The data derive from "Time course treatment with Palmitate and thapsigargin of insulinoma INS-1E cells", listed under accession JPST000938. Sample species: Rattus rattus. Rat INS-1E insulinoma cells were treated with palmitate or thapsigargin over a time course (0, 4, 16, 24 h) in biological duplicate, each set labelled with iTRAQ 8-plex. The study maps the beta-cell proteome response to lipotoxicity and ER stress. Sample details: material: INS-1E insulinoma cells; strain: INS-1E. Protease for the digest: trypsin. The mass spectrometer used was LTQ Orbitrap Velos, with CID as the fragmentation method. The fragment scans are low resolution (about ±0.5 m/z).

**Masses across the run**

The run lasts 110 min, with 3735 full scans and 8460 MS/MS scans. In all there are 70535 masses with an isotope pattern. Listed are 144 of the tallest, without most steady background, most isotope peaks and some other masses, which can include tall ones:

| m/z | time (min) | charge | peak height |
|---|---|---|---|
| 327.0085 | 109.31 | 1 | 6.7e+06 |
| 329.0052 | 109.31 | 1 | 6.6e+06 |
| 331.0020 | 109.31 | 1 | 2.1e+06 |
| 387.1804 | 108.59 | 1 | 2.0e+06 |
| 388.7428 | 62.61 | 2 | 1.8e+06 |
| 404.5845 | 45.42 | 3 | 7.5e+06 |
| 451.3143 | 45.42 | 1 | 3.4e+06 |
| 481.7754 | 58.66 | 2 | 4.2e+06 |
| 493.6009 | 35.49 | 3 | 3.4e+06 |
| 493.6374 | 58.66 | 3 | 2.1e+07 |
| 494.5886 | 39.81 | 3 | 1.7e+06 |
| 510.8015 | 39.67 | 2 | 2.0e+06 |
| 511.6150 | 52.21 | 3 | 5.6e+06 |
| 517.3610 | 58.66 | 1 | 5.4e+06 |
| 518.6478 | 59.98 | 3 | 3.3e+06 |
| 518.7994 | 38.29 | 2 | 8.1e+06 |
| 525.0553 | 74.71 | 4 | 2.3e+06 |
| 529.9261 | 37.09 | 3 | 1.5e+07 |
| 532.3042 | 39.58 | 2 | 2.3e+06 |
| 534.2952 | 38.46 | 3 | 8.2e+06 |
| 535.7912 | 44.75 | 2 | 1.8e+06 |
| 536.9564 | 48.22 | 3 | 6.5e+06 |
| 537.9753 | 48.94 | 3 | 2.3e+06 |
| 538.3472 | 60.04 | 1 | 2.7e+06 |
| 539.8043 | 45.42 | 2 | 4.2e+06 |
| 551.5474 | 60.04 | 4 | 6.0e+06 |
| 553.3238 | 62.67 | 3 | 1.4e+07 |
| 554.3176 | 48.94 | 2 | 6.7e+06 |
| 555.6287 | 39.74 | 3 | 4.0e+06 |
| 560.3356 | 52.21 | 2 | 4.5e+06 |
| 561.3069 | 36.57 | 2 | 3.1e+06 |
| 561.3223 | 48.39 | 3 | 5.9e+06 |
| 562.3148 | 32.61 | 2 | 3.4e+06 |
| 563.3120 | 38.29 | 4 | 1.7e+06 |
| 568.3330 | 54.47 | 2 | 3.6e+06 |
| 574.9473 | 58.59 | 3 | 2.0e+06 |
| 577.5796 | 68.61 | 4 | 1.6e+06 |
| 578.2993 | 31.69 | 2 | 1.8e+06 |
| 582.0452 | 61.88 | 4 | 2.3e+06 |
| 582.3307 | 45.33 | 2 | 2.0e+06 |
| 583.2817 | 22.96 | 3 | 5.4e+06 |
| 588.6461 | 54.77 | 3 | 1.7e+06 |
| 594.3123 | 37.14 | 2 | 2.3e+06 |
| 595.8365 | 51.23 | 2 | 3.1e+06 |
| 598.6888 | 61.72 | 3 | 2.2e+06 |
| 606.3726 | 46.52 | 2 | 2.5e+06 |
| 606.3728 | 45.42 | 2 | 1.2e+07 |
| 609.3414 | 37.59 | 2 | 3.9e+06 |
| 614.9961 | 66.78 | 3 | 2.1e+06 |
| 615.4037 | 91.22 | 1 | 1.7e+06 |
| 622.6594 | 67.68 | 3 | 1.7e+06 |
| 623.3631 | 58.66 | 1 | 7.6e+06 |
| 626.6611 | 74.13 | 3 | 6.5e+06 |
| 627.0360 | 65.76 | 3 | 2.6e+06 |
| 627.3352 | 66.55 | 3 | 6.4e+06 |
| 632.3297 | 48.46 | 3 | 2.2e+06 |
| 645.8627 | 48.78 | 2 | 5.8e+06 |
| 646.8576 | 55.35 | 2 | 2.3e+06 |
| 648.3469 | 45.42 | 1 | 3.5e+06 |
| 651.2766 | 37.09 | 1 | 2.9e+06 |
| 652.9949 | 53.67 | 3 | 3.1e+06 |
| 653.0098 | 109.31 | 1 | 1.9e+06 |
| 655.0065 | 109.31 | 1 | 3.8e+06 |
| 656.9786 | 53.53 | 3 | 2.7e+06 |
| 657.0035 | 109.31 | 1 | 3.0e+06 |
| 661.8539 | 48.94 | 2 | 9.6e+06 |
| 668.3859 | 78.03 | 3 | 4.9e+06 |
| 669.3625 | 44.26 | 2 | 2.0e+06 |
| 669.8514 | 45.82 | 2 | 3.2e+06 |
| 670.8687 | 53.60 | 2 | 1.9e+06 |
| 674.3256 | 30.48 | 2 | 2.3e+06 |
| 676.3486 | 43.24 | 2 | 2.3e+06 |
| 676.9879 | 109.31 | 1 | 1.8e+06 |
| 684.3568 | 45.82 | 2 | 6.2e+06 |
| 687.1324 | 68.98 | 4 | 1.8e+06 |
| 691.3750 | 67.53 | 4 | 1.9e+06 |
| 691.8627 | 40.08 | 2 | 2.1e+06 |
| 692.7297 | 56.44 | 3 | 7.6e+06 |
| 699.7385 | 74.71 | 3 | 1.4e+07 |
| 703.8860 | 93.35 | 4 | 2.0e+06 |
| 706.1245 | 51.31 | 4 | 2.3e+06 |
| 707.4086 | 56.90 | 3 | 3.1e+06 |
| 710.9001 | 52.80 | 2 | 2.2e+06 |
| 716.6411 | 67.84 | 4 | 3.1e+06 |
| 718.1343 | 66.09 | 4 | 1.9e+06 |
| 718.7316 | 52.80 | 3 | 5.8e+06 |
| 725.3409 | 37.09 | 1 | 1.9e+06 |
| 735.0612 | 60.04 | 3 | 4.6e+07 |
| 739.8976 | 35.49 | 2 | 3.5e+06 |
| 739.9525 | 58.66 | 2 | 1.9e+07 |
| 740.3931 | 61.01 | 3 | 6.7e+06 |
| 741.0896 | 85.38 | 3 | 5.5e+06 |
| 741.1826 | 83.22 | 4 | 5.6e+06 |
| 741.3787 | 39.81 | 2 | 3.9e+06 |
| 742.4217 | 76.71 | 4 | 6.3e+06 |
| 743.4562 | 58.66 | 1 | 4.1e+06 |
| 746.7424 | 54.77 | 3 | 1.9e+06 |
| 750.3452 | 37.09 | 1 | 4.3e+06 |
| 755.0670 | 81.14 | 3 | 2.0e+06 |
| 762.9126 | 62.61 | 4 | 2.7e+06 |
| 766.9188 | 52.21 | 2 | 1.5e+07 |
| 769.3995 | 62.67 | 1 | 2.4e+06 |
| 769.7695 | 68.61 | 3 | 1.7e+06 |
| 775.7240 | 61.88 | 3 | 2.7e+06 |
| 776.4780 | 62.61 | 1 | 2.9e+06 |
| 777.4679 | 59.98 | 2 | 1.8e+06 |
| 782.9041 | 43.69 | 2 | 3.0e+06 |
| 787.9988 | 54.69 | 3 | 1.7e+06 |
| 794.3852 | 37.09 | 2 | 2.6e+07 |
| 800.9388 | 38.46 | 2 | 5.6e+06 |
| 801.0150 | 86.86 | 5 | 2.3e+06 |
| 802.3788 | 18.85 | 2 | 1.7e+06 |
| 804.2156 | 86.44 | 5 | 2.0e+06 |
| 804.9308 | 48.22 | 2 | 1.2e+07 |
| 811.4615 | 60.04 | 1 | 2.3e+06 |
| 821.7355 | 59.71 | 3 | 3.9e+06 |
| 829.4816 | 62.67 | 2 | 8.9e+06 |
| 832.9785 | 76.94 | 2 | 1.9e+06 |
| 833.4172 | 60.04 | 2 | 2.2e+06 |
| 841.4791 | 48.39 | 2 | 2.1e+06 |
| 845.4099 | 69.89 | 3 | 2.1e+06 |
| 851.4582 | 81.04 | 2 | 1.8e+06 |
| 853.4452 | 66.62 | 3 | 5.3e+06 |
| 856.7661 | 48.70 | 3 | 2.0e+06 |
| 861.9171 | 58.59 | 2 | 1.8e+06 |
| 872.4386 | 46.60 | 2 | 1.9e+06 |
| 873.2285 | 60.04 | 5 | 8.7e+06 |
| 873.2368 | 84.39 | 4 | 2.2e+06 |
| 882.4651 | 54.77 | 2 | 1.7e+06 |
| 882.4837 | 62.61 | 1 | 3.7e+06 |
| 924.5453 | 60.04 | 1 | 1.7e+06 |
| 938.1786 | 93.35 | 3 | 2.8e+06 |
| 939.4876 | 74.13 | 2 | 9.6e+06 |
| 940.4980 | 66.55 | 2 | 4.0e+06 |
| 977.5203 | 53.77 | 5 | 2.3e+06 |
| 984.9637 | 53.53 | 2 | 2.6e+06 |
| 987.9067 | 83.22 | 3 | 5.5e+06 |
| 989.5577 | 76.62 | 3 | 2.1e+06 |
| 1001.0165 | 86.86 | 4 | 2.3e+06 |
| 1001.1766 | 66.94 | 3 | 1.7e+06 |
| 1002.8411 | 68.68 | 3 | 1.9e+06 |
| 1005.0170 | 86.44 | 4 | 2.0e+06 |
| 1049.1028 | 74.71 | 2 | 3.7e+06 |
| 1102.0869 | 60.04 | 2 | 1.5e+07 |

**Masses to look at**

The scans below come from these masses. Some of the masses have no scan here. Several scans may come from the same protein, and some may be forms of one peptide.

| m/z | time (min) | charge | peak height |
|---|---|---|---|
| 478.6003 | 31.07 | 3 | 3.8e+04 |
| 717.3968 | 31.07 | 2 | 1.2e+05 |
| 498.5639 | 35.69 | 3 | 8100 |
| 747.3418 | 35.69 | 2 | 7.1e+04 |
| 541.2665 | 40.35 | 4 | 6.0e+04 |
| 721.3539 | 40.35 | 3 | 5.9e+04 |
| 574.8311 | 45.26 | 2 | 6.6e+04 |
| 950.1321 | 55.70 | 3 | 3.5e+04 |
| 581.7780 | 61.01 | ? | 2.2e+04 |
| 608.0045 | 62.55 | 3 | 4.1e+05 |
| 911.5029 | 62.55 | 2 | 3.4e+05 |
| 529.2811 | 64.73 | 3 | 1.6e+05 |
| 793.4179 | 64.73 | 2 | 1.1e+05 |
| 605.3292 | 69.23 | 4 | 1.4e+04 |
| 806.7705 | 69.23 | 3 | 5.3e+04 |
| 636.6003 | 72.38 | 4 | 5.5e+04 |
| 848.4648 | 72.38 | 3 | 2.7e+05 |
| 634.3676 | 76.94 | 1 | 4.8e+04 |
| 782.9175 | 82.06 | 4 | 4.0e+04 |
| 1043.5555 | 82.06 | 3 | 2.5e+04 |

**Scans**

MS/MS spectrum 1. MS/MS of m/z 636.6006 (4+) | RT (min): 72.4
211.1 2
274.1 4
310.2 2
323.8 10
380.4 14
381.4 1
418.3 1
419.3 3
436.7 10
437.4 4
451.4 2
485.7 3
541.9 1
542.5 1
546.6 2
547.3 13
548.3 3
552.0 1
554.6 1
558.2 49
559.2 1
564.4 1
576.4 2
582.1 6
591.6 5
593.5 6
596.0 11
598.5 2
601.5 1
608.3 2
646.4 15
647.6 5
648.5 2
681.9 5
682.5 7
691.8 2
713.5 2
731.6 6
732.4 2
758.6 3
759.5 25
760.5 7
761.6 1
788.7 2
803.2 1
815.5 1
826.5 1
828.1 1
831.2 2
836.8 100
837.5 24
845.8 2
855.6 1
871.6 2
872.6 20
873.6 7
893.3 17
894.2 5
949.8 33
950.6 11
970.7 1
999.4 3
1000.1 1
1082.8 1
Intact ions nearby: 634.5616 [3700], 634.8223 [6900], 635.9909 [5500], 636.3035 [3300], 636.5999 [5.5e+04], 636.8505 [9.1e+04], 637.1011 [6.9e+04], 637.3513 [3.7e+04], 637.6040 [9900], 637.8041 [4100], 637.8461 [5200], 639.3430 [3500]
What each peak is: 582.1 (y9++), 681.9 (y11++ +LS), 836.8 (y14++ +PLV), 558.2 (y14+++), 893.3 (y15++ +I), 596.0 (y15+++), 949.8 (y16++ +I), 999.4 (y17++ +V), 419.3 (b1 +(itraq8)-N), 547.3 (b2 +Q), 646.4 (b3 +V), 323.8 (b3++), 759.5 (b4 +I), 380.4 (b4++), 872.6 (b5 +I), 691.8 (b10++), 788.7 (b12-H2O++), 548.3 (b2 iso1), 647.6 (b3 iso1), 760.5 (b4 iso1), 873.6 (b5 iso1)
Peptide call: (itraq8)-NQVIIPLVLSPDRDEDLM(ox)R
Estimated confidence: very strong

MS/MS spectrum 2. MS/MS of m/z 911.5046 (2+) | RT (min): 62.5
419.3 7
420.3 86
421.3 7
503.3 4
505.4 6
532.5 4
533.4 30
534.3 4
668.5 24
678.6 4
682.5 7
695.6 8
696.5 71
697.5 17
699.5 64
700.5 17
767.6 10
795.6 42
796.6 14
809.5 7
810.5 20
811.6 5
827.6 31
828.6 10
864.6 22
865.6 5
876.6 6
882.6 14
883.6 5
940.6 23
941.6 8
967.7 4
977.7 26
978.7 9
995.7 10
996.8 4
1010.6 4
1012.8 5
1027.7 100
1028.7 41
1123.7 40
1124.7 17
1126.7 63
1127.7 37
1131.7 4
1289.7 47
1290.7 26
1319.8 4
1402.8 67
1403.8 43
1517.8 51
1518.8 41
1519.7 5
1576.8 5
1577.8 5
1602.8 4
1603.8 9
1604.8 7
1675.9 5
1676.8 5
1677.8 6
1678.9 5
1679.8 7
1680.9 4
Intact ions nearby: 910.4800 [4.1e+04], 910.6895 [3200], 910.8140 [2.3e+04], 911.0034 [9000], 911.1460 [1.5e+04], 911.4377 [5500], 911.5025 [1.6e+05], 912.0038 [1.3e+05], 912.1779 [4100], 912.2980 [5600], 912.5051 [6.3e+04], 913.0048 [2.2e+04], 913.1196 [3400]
What each peak is: 503.3 (y4), 699.5 (y6 +PV), 827.6 (y7 +Q), 940.6 (y8 +I), 1027.7 (y9 +S), 1126.7 (y10 +V), 1289.7 (y11 +Y), 1402.8 (y12 +L), 420.3 (b1 +(itraq8)-D), 533.4 (b2 +L), 696.5 (b3 +Y), 795.6 (b4 +V), 882.6 (b5 +S), 995.7 (b6 +I), 1123.7 (b7 +Q), 1319.8 (b9 +PV), 1576.8 (b11 +QE), 682.5 (y6-NH3), 809.5 (y7-H2O), 810.5 (y7-NH3), 1010.6 (y9-NH3), 678.6 (b3-H2O), 864.6 (b5-H2O), 977.7 (b6-H2O), 668.5 (a3), 767.6 (a4), 967.7 (a6), 421.3 (b1 iso1), 534.3 (b2 iso1), 697.5 (b3 iso1), 700.5 (y6 iso1), 796.6 (b4 iso1), 811.6 (y7-NH3 iso1), 828.6 (y7 iso1), 883.6 (b5 iso1), 941.6 (y8 iso1), 978.7 (b6-H2O iso1), 996.8 (b6 iso1), 1028.7 (y9 iso1), 1124.7 (b7 iso1), 1127.7 (y10 iso1), 1290.7 (y11 iso1), 1403.8 (y12 iso1), 1577.8 (b11 iso1)
Peptide call: (itraq8)-DLYVSIQPVQEAR
Estimated confidence: very strong

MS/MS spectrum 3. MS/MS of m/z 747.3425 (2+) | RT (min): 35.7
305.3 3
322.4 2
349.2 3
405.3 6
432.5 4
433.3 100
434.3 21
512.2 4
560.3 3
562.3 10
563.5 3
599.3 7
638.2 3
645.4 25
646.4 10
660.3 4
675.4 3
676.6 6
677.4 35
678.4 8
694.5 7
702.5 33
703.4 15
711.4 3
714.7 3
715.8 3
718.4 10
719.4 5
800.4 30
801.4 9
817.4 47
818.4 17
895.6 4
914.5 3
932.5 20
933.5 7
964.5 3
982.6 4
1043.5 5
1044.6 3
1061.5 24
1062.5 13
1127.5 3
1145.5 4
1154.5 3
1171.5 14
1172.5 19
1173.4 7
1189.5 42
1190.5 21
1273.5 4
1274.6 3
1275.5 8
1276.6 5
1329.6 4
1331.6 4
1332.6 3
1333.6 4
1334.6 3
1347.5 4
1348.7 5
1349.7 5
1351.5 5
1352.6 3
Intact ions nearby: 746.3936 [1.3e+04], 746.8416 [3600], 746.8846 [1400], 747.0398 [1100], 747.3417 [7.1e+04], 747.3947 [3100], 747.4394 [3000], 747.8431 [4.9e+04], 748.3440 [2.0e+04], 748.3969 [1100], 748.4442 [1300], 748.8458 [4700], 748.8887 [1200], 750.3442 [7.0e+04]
What each peak is: 349.2 (y3 +SSR), 512.2 (y4 +Y), 599.3 (y5 +S), 817.4 (y6 +W(diox)), 932.5 (y7 +D), 1061.5 (y8 +E), 433.3 (b1 +(itraq8)-Q), 562.3 (b2 +E), 677.4 (b3 +D), 895.6 (b4 +W(diox)), 982.6 (b5 +S), 1145.5 (b6 +Y), 914.5 (y7-H2O), 1043.5 (y8-H2O), 660.3 (b3-NH3), 964.5 (b5-H2O), 1127.5 (b6-H2O), 405.3 (a1), 434.3 (b1 iso1), 563.5 (b2 iso1), 678.4 (b3 iso1), 818.4 (y6 iso1), 933.5 (y7 iso1), 1044.6 (y8-H2O iso1), 1062.5 (y8 iso1)
Peptide call: (itraq8)-QEDW(diox)SYSSR
Estimated confidence: strong

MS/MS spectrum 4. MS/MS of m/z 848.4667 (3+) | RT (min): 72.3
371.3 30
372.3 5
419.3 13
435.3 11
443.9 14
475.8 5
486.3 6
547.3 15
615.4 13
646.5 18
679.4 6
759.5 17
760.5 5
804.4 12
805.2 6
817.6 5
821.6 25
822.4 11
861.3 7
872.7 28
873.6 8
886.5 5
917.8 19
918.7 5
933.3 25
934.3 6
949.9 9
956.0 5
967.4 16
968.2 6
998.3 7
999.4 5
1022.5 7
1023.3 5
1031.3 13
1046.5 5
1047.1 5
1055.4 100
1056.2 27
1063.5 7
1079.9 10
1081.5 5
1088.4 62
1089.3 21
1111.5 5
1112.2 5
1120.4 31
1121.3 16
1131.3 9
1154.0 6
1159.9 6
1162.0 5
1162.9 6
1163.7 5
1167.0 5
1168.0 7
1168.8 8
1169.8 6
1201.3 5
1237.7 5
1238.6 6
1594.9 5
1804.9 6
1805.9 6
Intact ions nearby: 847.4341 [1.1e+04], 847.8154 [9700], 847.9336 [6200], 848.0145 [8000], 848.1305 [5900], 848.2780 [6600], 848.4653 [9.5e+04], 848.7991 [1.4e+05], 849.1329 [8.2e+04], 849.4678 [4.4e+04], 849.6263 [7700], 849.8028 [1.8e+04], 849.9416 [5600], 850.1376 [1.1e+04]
Same neutral mass as scan 1, in a different charge state and at about the same time. The peaks in common include that scan's b1, b2, b3, b4, b5 and y16++.
What each peak is: 435.3 (y3 +LM(ox)R), 679.4 (y5 +ED), 475.8 (y7++ +RD), 949.9 (y16++), 419.3 (b1 +(itraq8)-N), 547.3 (b2 +Q), 646.5 (b3 +V), 759.5 (b4 +I), 872.7 (b5 +I), 933.3 (b14++), 1055.4 (b16++ +ED), 371.3 (b4-H2O++), 760.5 (b4 iso1), 873.6 (b5 iso1)
Peptide call: (itraq8)-NQVIIPLVLSPDRDEDLM(ox)R
Estimated confidence: very strong

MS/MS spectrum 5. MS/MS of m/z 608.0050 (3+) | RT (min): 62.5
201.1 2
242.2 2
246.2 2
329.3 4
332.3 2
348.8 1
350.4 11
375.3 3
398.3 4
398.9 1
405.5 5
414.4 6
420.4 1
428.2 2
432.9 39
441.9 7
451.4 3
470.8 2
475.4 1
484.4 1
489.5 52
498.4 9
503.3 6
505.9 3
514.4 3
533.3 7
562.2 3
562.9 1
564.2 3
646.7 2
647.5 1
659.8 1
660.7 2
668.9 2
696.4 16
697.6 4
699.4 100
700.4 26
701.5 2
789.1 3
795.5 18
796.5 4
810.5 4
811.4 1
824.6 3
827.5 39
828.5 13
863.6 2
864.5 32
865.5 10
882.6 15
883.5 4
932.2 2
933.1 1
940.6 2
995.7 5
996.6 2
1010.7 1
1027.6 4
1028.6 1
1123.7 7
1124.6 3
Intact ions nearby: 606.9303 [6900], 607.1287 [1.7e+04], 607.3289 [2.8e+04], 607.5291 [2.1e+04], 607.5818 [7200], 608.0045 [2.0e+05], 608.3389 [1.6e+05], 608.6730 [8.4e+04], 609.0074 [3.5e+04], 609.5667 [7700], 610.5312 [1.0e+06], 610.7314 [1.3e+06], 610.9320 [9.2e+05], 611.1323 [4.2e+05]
The same neutral mass as scan 2, at another charge and at about the same time. The peaks in common include that scan's b5, b6, b7, y4, y6, y7, y8 and y9.
What each peak is: 375.3 (y3 +EAR), 503.3 (y4 +Q), 699.4 (y6 +PV), 350.4 (y6++), 827.5 (y7 +Q), 414.4 (y7++), 940.6 (y8 +I), 1027.6 (y9 +S), 514.4 (y9++), 564.2 (y10++ +V), 533.3 (b2 +(itraq8)-DL), 696.4 (b3 +Y), 795.5 (b4 +V), 882.6 (b5 +S), 995.7 (b6 +I), 498.4 (b6++), 1123.7 (b7 +Q), 660.7 (b9++ +PV), 789.1 (b11++ +QE), 824.6 (b12++ +A), 810.5 (y7-NH3), 864.5 (b5-H2O), 489.5 (b6-H2O++), 697.6 (b3 iso1), 700.4 (y6 iso1), 796.5 (b4 iso1), 811.4 (y7-NH3 iso1), 828.5 (y7 iso1), 865.5 (b5-H2O iso1), 883.5 (b5 iso1), 996.6 (b6 iso1), 1028.6 (y9 iso1), 1124.6 (b7 iso1)
Peptide call: (itraq8)-DLYVSIQPVQEAR
Estimated confidence: very strong

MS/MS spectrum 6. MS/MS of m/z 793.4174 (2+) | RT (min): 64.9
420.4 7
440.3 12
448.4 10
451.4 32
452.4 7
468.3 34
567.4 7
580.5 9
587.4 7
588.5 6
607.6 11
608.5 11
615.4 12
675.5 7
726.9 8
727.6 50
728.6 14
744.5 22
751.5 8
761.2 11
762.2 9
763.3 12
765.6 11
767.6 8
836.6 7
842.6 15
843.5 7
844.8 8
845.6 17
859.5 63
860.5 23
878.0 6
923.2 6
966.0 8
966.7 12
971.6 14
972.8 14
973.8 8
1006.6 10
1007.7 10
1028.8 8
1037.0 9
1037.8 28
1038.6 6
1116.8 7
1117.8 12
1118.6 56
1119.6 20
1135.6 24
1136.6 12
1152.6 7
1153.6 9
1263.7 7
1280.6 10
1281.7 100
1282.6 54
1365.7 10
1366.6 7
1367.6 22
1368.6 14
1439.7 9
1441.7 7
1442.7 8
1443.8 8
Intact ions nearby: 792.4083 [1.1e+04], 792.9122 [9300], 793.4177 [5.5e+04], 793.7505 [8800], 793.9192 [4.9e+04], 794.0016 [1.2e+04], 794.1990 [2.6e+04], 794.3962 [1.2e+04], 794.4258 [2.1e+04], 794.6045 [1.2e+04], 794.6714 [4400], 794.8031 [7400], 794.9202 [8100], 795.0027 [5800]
What each peak is: 451.4 (y1 +K(itraq8)), 580.5 (y2 +E), 727.6 (y3 +F), 842.6 (y4 +D), 971.6 (y5 +E), 1118.6 (y6 +F), 468.3 (b1 +(itraq8)-Y), 615.4 (b2 +F), 744.5 (b3 +E), 859.5 (b4 +D), 1006.6 (b5 +F), 1135.6 (b6 +E), 440.3 (a1), 587.4 (a2), 452.4 (y1 iso1), 728.6 (y3 iso1), 843.5 (y4 iso1), 860.5 (b4 iso1), 1119.6 (y6 iso1), 1136.6 (b6 iso1)
Peptide call: (itraq8)-YFEDFEK(itraq8)
Estimated confidence: very strong

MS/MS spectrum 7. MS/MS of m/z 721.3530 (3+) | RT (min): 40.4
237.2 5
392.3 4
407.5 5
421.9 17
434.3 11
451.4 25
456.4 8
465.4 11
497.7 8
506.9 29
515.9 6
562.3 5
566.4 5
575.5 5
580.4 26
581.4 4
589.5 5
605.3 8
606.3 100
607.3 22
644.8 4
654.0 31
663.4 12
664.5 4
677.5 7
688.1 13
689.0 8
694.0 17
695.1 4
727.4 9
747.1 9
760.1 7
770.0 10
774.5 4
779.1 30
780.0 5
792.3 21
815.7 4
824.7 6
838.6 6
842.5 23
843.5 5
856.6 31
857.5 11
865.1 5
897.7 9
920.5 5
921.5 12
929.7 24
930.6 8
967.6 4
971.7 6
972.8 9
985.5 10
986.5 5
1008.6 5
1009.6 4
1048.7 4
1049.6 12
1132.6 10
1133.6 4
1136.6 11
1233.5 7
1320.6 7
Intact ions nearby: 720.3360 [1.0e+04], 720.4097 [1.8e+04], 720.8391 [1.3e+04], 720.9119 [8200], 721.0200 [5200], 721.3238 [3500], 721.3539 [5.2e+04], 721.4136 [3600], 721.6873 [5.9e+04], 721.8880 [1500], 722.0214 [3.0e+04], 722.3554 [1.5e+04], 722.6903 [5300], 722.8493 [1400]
What each peak is: 451.4 (y1 +K(itraq8)), 580.4 (y2 +E), 727.4 (y3 +M(ox)), 985.5 (y5 +EE), 1132.6 (y6 +F), 1233.5 (y7 +T), 1320.6 (y8 +S), 779.1 (y10++ +VH), 865.1 (y12++ +GD), 434.3 (b1 +(itraq8)-E), 606.3 (b3 +GD), 842.5 (b5 +VH), 421.9 (b5++), 465.4 (b6++ +S), 515.9 (b7++ +T), 589.5 (b8++ +F), 654.0 (b9++ +E), 792.3 (b11++ +EM(ox)), 562.3 (y2-H2O), 838.6 (y4-H2O), 967.6 (y5-H2O), 770.0 (y10-H2O++), 456.4 (b6-H2O++), 506.9 (b7-H2O++), 856.6 (y4 or b12++), 581.4 (y2 iso1), 607.3 (b3 iso1), 843.5 (b5 iso1), 986.5 (y5 iso1), 1133.6 (y6 iso1)
Peptide call: (itraq8)-EGDVHSTFEEM(ox)EK(itraq8)
Estimated confidence: very strong

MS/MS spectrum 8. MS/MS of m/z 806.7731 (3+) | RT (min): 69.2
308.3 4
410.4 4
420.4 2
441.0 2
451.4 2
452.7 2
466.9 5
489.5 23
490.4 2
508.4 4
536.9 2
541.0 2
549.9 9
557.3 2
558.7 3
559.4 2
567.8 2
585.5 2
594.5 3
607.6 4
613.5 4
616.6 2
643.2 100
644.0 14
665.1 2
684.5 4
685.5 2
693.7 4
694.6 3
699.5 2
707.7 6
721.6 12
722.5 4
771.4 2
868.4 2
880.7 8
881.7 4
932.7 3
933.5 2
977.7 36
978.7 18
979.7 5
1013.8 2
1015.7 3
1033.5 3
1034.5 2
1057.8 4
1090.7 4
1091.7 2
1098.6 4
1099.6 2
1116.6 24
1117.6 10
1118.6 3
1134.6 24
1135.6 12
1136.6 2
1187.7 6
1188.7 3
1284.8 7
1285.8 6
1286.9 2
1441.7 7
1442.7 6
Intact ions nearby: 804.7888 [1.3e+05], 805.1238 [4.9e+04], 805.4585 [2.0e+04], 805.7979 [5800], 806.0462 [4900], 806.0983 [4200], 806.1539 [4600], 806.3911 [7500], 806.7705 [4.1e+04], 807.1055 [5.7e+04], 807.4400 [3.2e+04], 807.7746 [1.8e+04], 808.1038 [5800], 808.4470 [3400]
What each peak is: 613.5 (y5), 684.5 (y6 +A), 880.7 (y8 +PV), 977.7 (y9 +P), 489.5 (y9++), 1090.7 (y10 +L), 1187.7 (y11 +P), 594.5 (y11++), 1284.8 (y12 +P), 643.2 (y12++), 693.7 (y13++ +T), 420.4 (b1 +(itraq8)-N(deam)), 557.3 (b2 +H), 410.4 (b4++ +M(ox)D), 932.7 (b5 +I), 466.9 (b5++), 1033.5 (b6 +T), 1134.6 (b7 +T), 567.8 (b7++), 665.1 (b9++ +PP), 1441.7 (b10 +L), 721.6 (b10++), 536.9 (y10-H2O++), 585.5 (y11-H2O++), 1116.6 (b7-H2O), 685.5 (y6 iso1), 881.7 (y8 iso1), 978.7 (y9 iso1), 1034.5 (b6 iso1), 1091.7 (y10 iso1), 1135.6 (b7 iso1), 1188.7 (y11 iso1), 1285.8 (y12 iso1), 1442.7 (b10 iso1)
Peptide call: (itraq8)-N(deam)HM(ox)DITTPPLPPVAPEVLR
Estimated confidence: strong

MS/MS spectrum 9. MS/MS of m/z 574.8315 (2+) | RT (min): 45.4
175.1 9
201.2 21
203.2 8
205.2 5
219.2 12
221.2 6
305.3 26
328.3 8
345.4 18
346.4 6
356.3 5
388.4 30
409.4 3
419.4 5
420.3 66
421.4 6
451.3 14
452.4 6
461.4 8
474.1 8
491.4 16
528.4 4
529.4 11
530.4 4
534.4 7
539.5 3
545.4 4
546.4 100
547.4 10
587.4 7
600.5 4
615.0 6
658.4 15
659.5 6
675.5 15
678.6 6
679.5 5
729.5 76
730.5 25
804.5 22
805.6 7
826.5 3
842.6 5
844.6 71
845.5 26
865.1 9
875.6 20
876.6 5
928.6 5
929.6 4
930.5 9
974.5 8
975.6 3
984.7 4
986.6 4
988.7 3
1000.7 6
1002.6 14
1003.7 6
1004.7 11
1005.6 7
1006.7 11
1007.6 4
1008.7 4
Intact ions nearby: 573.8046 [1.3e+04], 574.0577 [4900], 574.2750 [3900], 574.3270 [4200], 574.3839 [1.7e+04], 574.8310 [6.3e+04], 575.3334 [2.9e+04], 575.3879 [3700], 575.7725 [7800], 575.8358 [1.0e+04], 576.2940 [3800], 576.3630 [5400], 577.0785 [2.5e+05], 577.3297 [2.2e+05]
What each peak is: 175.1 (y1 +R), 345.4 (y3 +AV), 587.4 (y5 +LE), 658.4 (y6 +A), 729.5 (y7 +A), 420.3 (b1 +(itraq8)-D), 491.4 (b2 +A), 675.5 (b4 +AL), 804.5 (b5 +E), 875.6 (b6 +A), 974.5 (b7 +V), 328.3 (y3-NH3), 534.4 (a3), 421.4 (b1 iso1), 659.5 (y6 iso1), 730.5 (y7 iso1), 805.6 (b5 iso1), 876.6 (b6 iso1), 975.6 (b7 iso1)
Peptide call: (itraq8)-DAALEAVR
Estimated confidence: very strong

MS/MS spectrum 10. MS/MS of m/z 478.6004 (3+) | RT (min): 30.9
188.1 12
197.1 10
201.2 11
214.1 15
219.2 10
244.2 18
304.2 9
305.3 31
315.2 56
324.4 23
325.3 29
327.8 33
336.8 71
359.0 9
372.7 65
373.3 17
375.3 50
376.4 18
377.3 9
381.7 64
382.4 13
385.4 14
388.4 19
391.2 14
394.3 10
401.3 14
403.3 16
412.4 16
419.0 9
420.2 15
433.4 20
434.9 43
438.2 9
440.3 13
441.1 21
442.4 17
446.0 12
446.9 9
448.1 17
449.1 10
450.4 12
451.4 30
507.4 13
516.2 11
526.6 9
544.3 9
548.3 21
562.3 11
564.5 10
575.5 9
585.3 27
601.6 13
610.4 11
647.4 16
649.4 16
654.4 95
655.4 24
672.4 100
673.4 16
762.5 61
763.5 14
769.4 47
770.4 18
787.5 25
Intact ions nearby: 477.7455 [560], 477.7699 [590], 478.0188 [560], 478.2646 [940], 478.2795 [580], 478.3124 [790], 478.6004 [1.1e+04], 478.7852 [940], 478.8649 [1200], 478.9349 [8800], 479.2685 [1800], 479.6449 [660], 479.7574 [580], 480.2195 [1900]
What each peak is: 304.2 (y2 +ER), 403.3 (y3 +V), 575.5 (y5 +TA), 672.4 (y6 +P), 336.8 (y6++), 787.5 (y7 +D), 394.3 (y7++), 610.4 (y8++ +K(itraq8)), 647.4 (b3 +(ac)-ATK(itraq8)), 324.4 (b3++), 762.5 (b4 +D), 381.7 (b4++), 197.1 (b2-H2O), 673.4 (y6 iso1), 763.5 (b4 iso1)
Peptide call: (ac)-ATK(itraq8)DPTAVER
Estimated confidence: strong

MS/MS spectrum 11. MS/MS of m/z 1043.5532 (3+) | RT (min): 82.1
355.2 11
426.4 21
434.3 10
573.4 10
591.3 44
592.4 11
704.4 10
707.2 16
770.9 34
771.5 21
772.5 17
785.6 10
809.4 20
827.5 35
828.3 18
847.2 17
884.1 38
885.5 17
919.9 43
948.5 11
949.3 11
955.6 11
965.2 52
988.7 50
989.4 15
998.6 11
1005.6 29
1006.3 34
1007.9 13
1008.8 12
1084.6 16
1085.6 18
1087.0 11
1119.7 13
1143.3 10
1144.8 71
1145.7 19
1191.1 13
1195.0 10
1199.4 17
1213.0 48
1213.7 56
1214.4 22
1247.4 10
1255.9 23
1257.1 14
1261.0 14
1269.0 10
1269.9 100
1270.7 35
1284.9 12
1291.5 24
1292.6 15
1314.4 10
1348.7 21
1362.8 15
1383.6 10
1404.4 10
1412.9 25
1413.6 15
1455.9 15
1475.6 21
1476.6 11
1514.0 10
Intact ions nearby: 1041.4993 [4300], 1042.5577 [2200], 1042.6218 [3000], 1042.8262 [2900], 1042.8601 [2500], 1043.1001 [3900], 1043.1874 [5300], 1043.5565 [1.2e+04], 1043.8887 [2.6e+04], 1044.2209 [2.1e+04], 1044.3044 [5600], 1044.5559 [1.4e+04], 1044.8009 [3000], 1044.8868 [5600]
What each peak is: 591.3 (y5), 704.4 (y6 +L), 1291.5 (y11), 1362.8 (y12 +A), 1475.6 (y13 +L), 1348.7 (y21++), 434.3 (b1 +(itraq8)-E), 1284.9 (b6), 1412.9 (b7 +Q), 707.2 (b7++), 770.9 (b8++ +Q), 827.5 (b9++ +I), 884.1 (b10++ +L), 919.9 (b11++ +A), 948.5 (b12++ +G), 1005.6 (b13++ +D), 1087.0 (b14++ +Y), 1144.8 (b15++ +D), 1213.0 (b16++ +H), 809.4 (b16+++), 1269.9 (b17++ +L), 965.2 (b20+++ +PEQ), 988.7 (b21+++ +A), 1119.7 (y9 or b5-H2O), 592.4 (y5 iso1), 1292.6 (y11 iso1), 1476.6 (y13 iso1)
Peptide call: (itraq8)-ETIK(itraq8)GFQQILAGDYDHLPEQAF
Estimated confidence: very strong

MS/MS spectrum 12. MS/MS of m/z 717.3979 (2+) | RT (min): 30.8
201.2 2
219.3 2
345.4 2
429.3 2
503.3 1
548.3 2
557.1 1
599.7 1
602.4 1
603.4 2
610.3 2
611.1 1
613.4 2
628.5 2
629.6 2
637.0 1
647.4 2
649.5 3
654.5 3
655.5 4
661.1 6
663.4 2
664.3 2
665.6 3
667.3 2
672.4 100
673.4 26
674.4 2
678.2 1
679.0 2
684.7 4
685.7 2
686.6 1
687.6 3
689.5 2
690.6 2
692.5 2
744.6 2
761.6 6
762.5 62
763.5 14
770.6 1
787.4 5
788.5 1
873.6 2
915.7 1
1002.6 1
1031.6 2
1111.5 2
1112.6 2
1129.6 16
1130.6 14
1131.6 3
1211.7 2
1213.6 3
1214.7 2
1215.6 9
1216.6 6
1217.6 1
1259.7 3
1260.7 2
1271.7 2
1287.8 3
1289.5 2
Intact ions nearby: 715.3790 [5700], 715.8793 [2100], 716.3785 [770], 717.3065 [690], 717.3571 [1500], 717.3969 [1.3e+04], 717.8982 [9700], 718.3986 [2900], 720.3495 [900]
The same neutral mass as scan 10, in a different charge state and at about the same time. Recurring here: scan 10's b3, b4, y6 and y7.
What each peak is: 672.4 (y6), 787.4 (y7 +D), 661.1 (y9++ +TK(itraq8)), 647.4 (b3 +(ac)-ATK(itraq8)), 762.5 (b4 +D), 1031.6 (b7 +PTA), 1259.7 (b9 +VE), 654.5 (y6-H2O), 655.5 (y6-NH3), 744.6 (b4-H2O), 673.4 (y6 iso1), 763.5 (b4 iso1), 788.5 (y7 iso1), 1260.7 (b9 iso1)
Peptide call: (ac)-ATK(itraq8)DPTAVER
Estimated confidence: very strong

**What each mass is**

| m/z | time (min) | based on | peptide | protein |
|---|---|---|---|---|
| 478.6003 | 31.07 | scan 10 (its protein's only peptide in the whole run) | (ac)-ATK(itraq8)DPTAVER | Rufy2 (rests on one peptide) |
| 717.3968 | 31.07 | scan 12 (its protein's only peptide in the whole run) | (ac)-ATK(itraq8)DPTAVER | Rufy2 (rests on one peptide) |
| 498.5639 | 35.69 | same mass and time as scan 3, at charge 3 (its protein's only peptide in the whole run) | (itraq8)-QEDW(diox)SYSSR | Manba (rests on one peptide) |
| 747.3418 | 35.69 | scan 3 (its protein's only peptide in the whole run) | (itraq8)-QEDW(diox)SYSSR | Manba (rests on one peptide) |
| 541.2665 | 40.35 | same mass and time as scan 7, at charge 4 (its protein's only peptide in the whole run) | (itraq8)-EGDVHSTFEEM(ox)EK(itraq8) | Cbr4 (rests on one peptide) |
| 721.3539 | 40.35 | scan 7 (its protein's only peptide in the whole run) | (itraq8)-EGDVHSTFEEM(ox)EK(itraq8) | Cbr4 (rests on one peptide) |
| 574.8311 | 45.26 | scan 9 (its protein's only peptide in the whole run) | (itraq8)-DAALEAVR | Ctu1 (rests on one peptide) |
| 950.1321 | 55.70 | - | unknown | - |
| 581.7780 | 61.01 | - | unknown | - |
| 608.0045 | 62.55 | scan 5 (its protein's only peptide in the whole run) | (itraq8)-DLYVSIQPVQEAR | Rtca (rests on one peptide) |
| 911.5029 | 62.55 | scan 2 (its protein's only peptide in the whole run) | (itraq8)-DLYVSIQPVQEAR | Rtca (rests on one peptide) |
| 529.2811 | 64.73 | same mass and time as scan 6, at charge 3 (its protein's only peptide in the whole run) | (itraq8)-YFEDFEK(itraq8) | Polb (rests on one peptide) |
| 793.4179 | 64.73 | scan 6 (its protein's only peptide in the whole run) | (itraq8)-YFEDFEK(itraq8) | Polb (rests on one peptide) |
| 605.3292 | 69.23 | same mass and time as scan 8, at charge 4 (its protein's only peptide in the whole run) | (itraq8)-N(deam)HM(ox)DITTPPLPPVAPEVLR | Fam120a (rests on one peptide) |
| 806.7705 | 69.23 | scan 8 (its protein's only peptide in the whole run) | (itraq8)-N(deam)HM(ox)DITTPPLPPVAPEVLR | Fam120a (rests on one peptide) |
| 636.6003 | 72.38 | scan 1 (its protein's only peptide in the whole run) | (itraq8)-NQVIIPLVLSPDRDEDLM(ox)R | Med8 (rests on one peptide) |
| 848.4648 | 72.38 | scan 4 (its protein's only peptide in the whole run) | (itraq8)-NQVIIPLVLSPDRDEDLM(ox)R | Med8 (rests on one peptide) |
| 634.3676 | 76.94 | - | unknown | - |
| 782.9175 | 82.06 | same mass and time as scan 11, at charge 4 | (itraq8)-ETIK(itraq8)GFQQILAGDYDHLPEQAF | Atp5f1b |
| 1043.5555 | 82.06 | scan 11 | (itraq8)-ETIK(itraq8)GFQQILAGDYDHLPEQAF | Atp5f1b |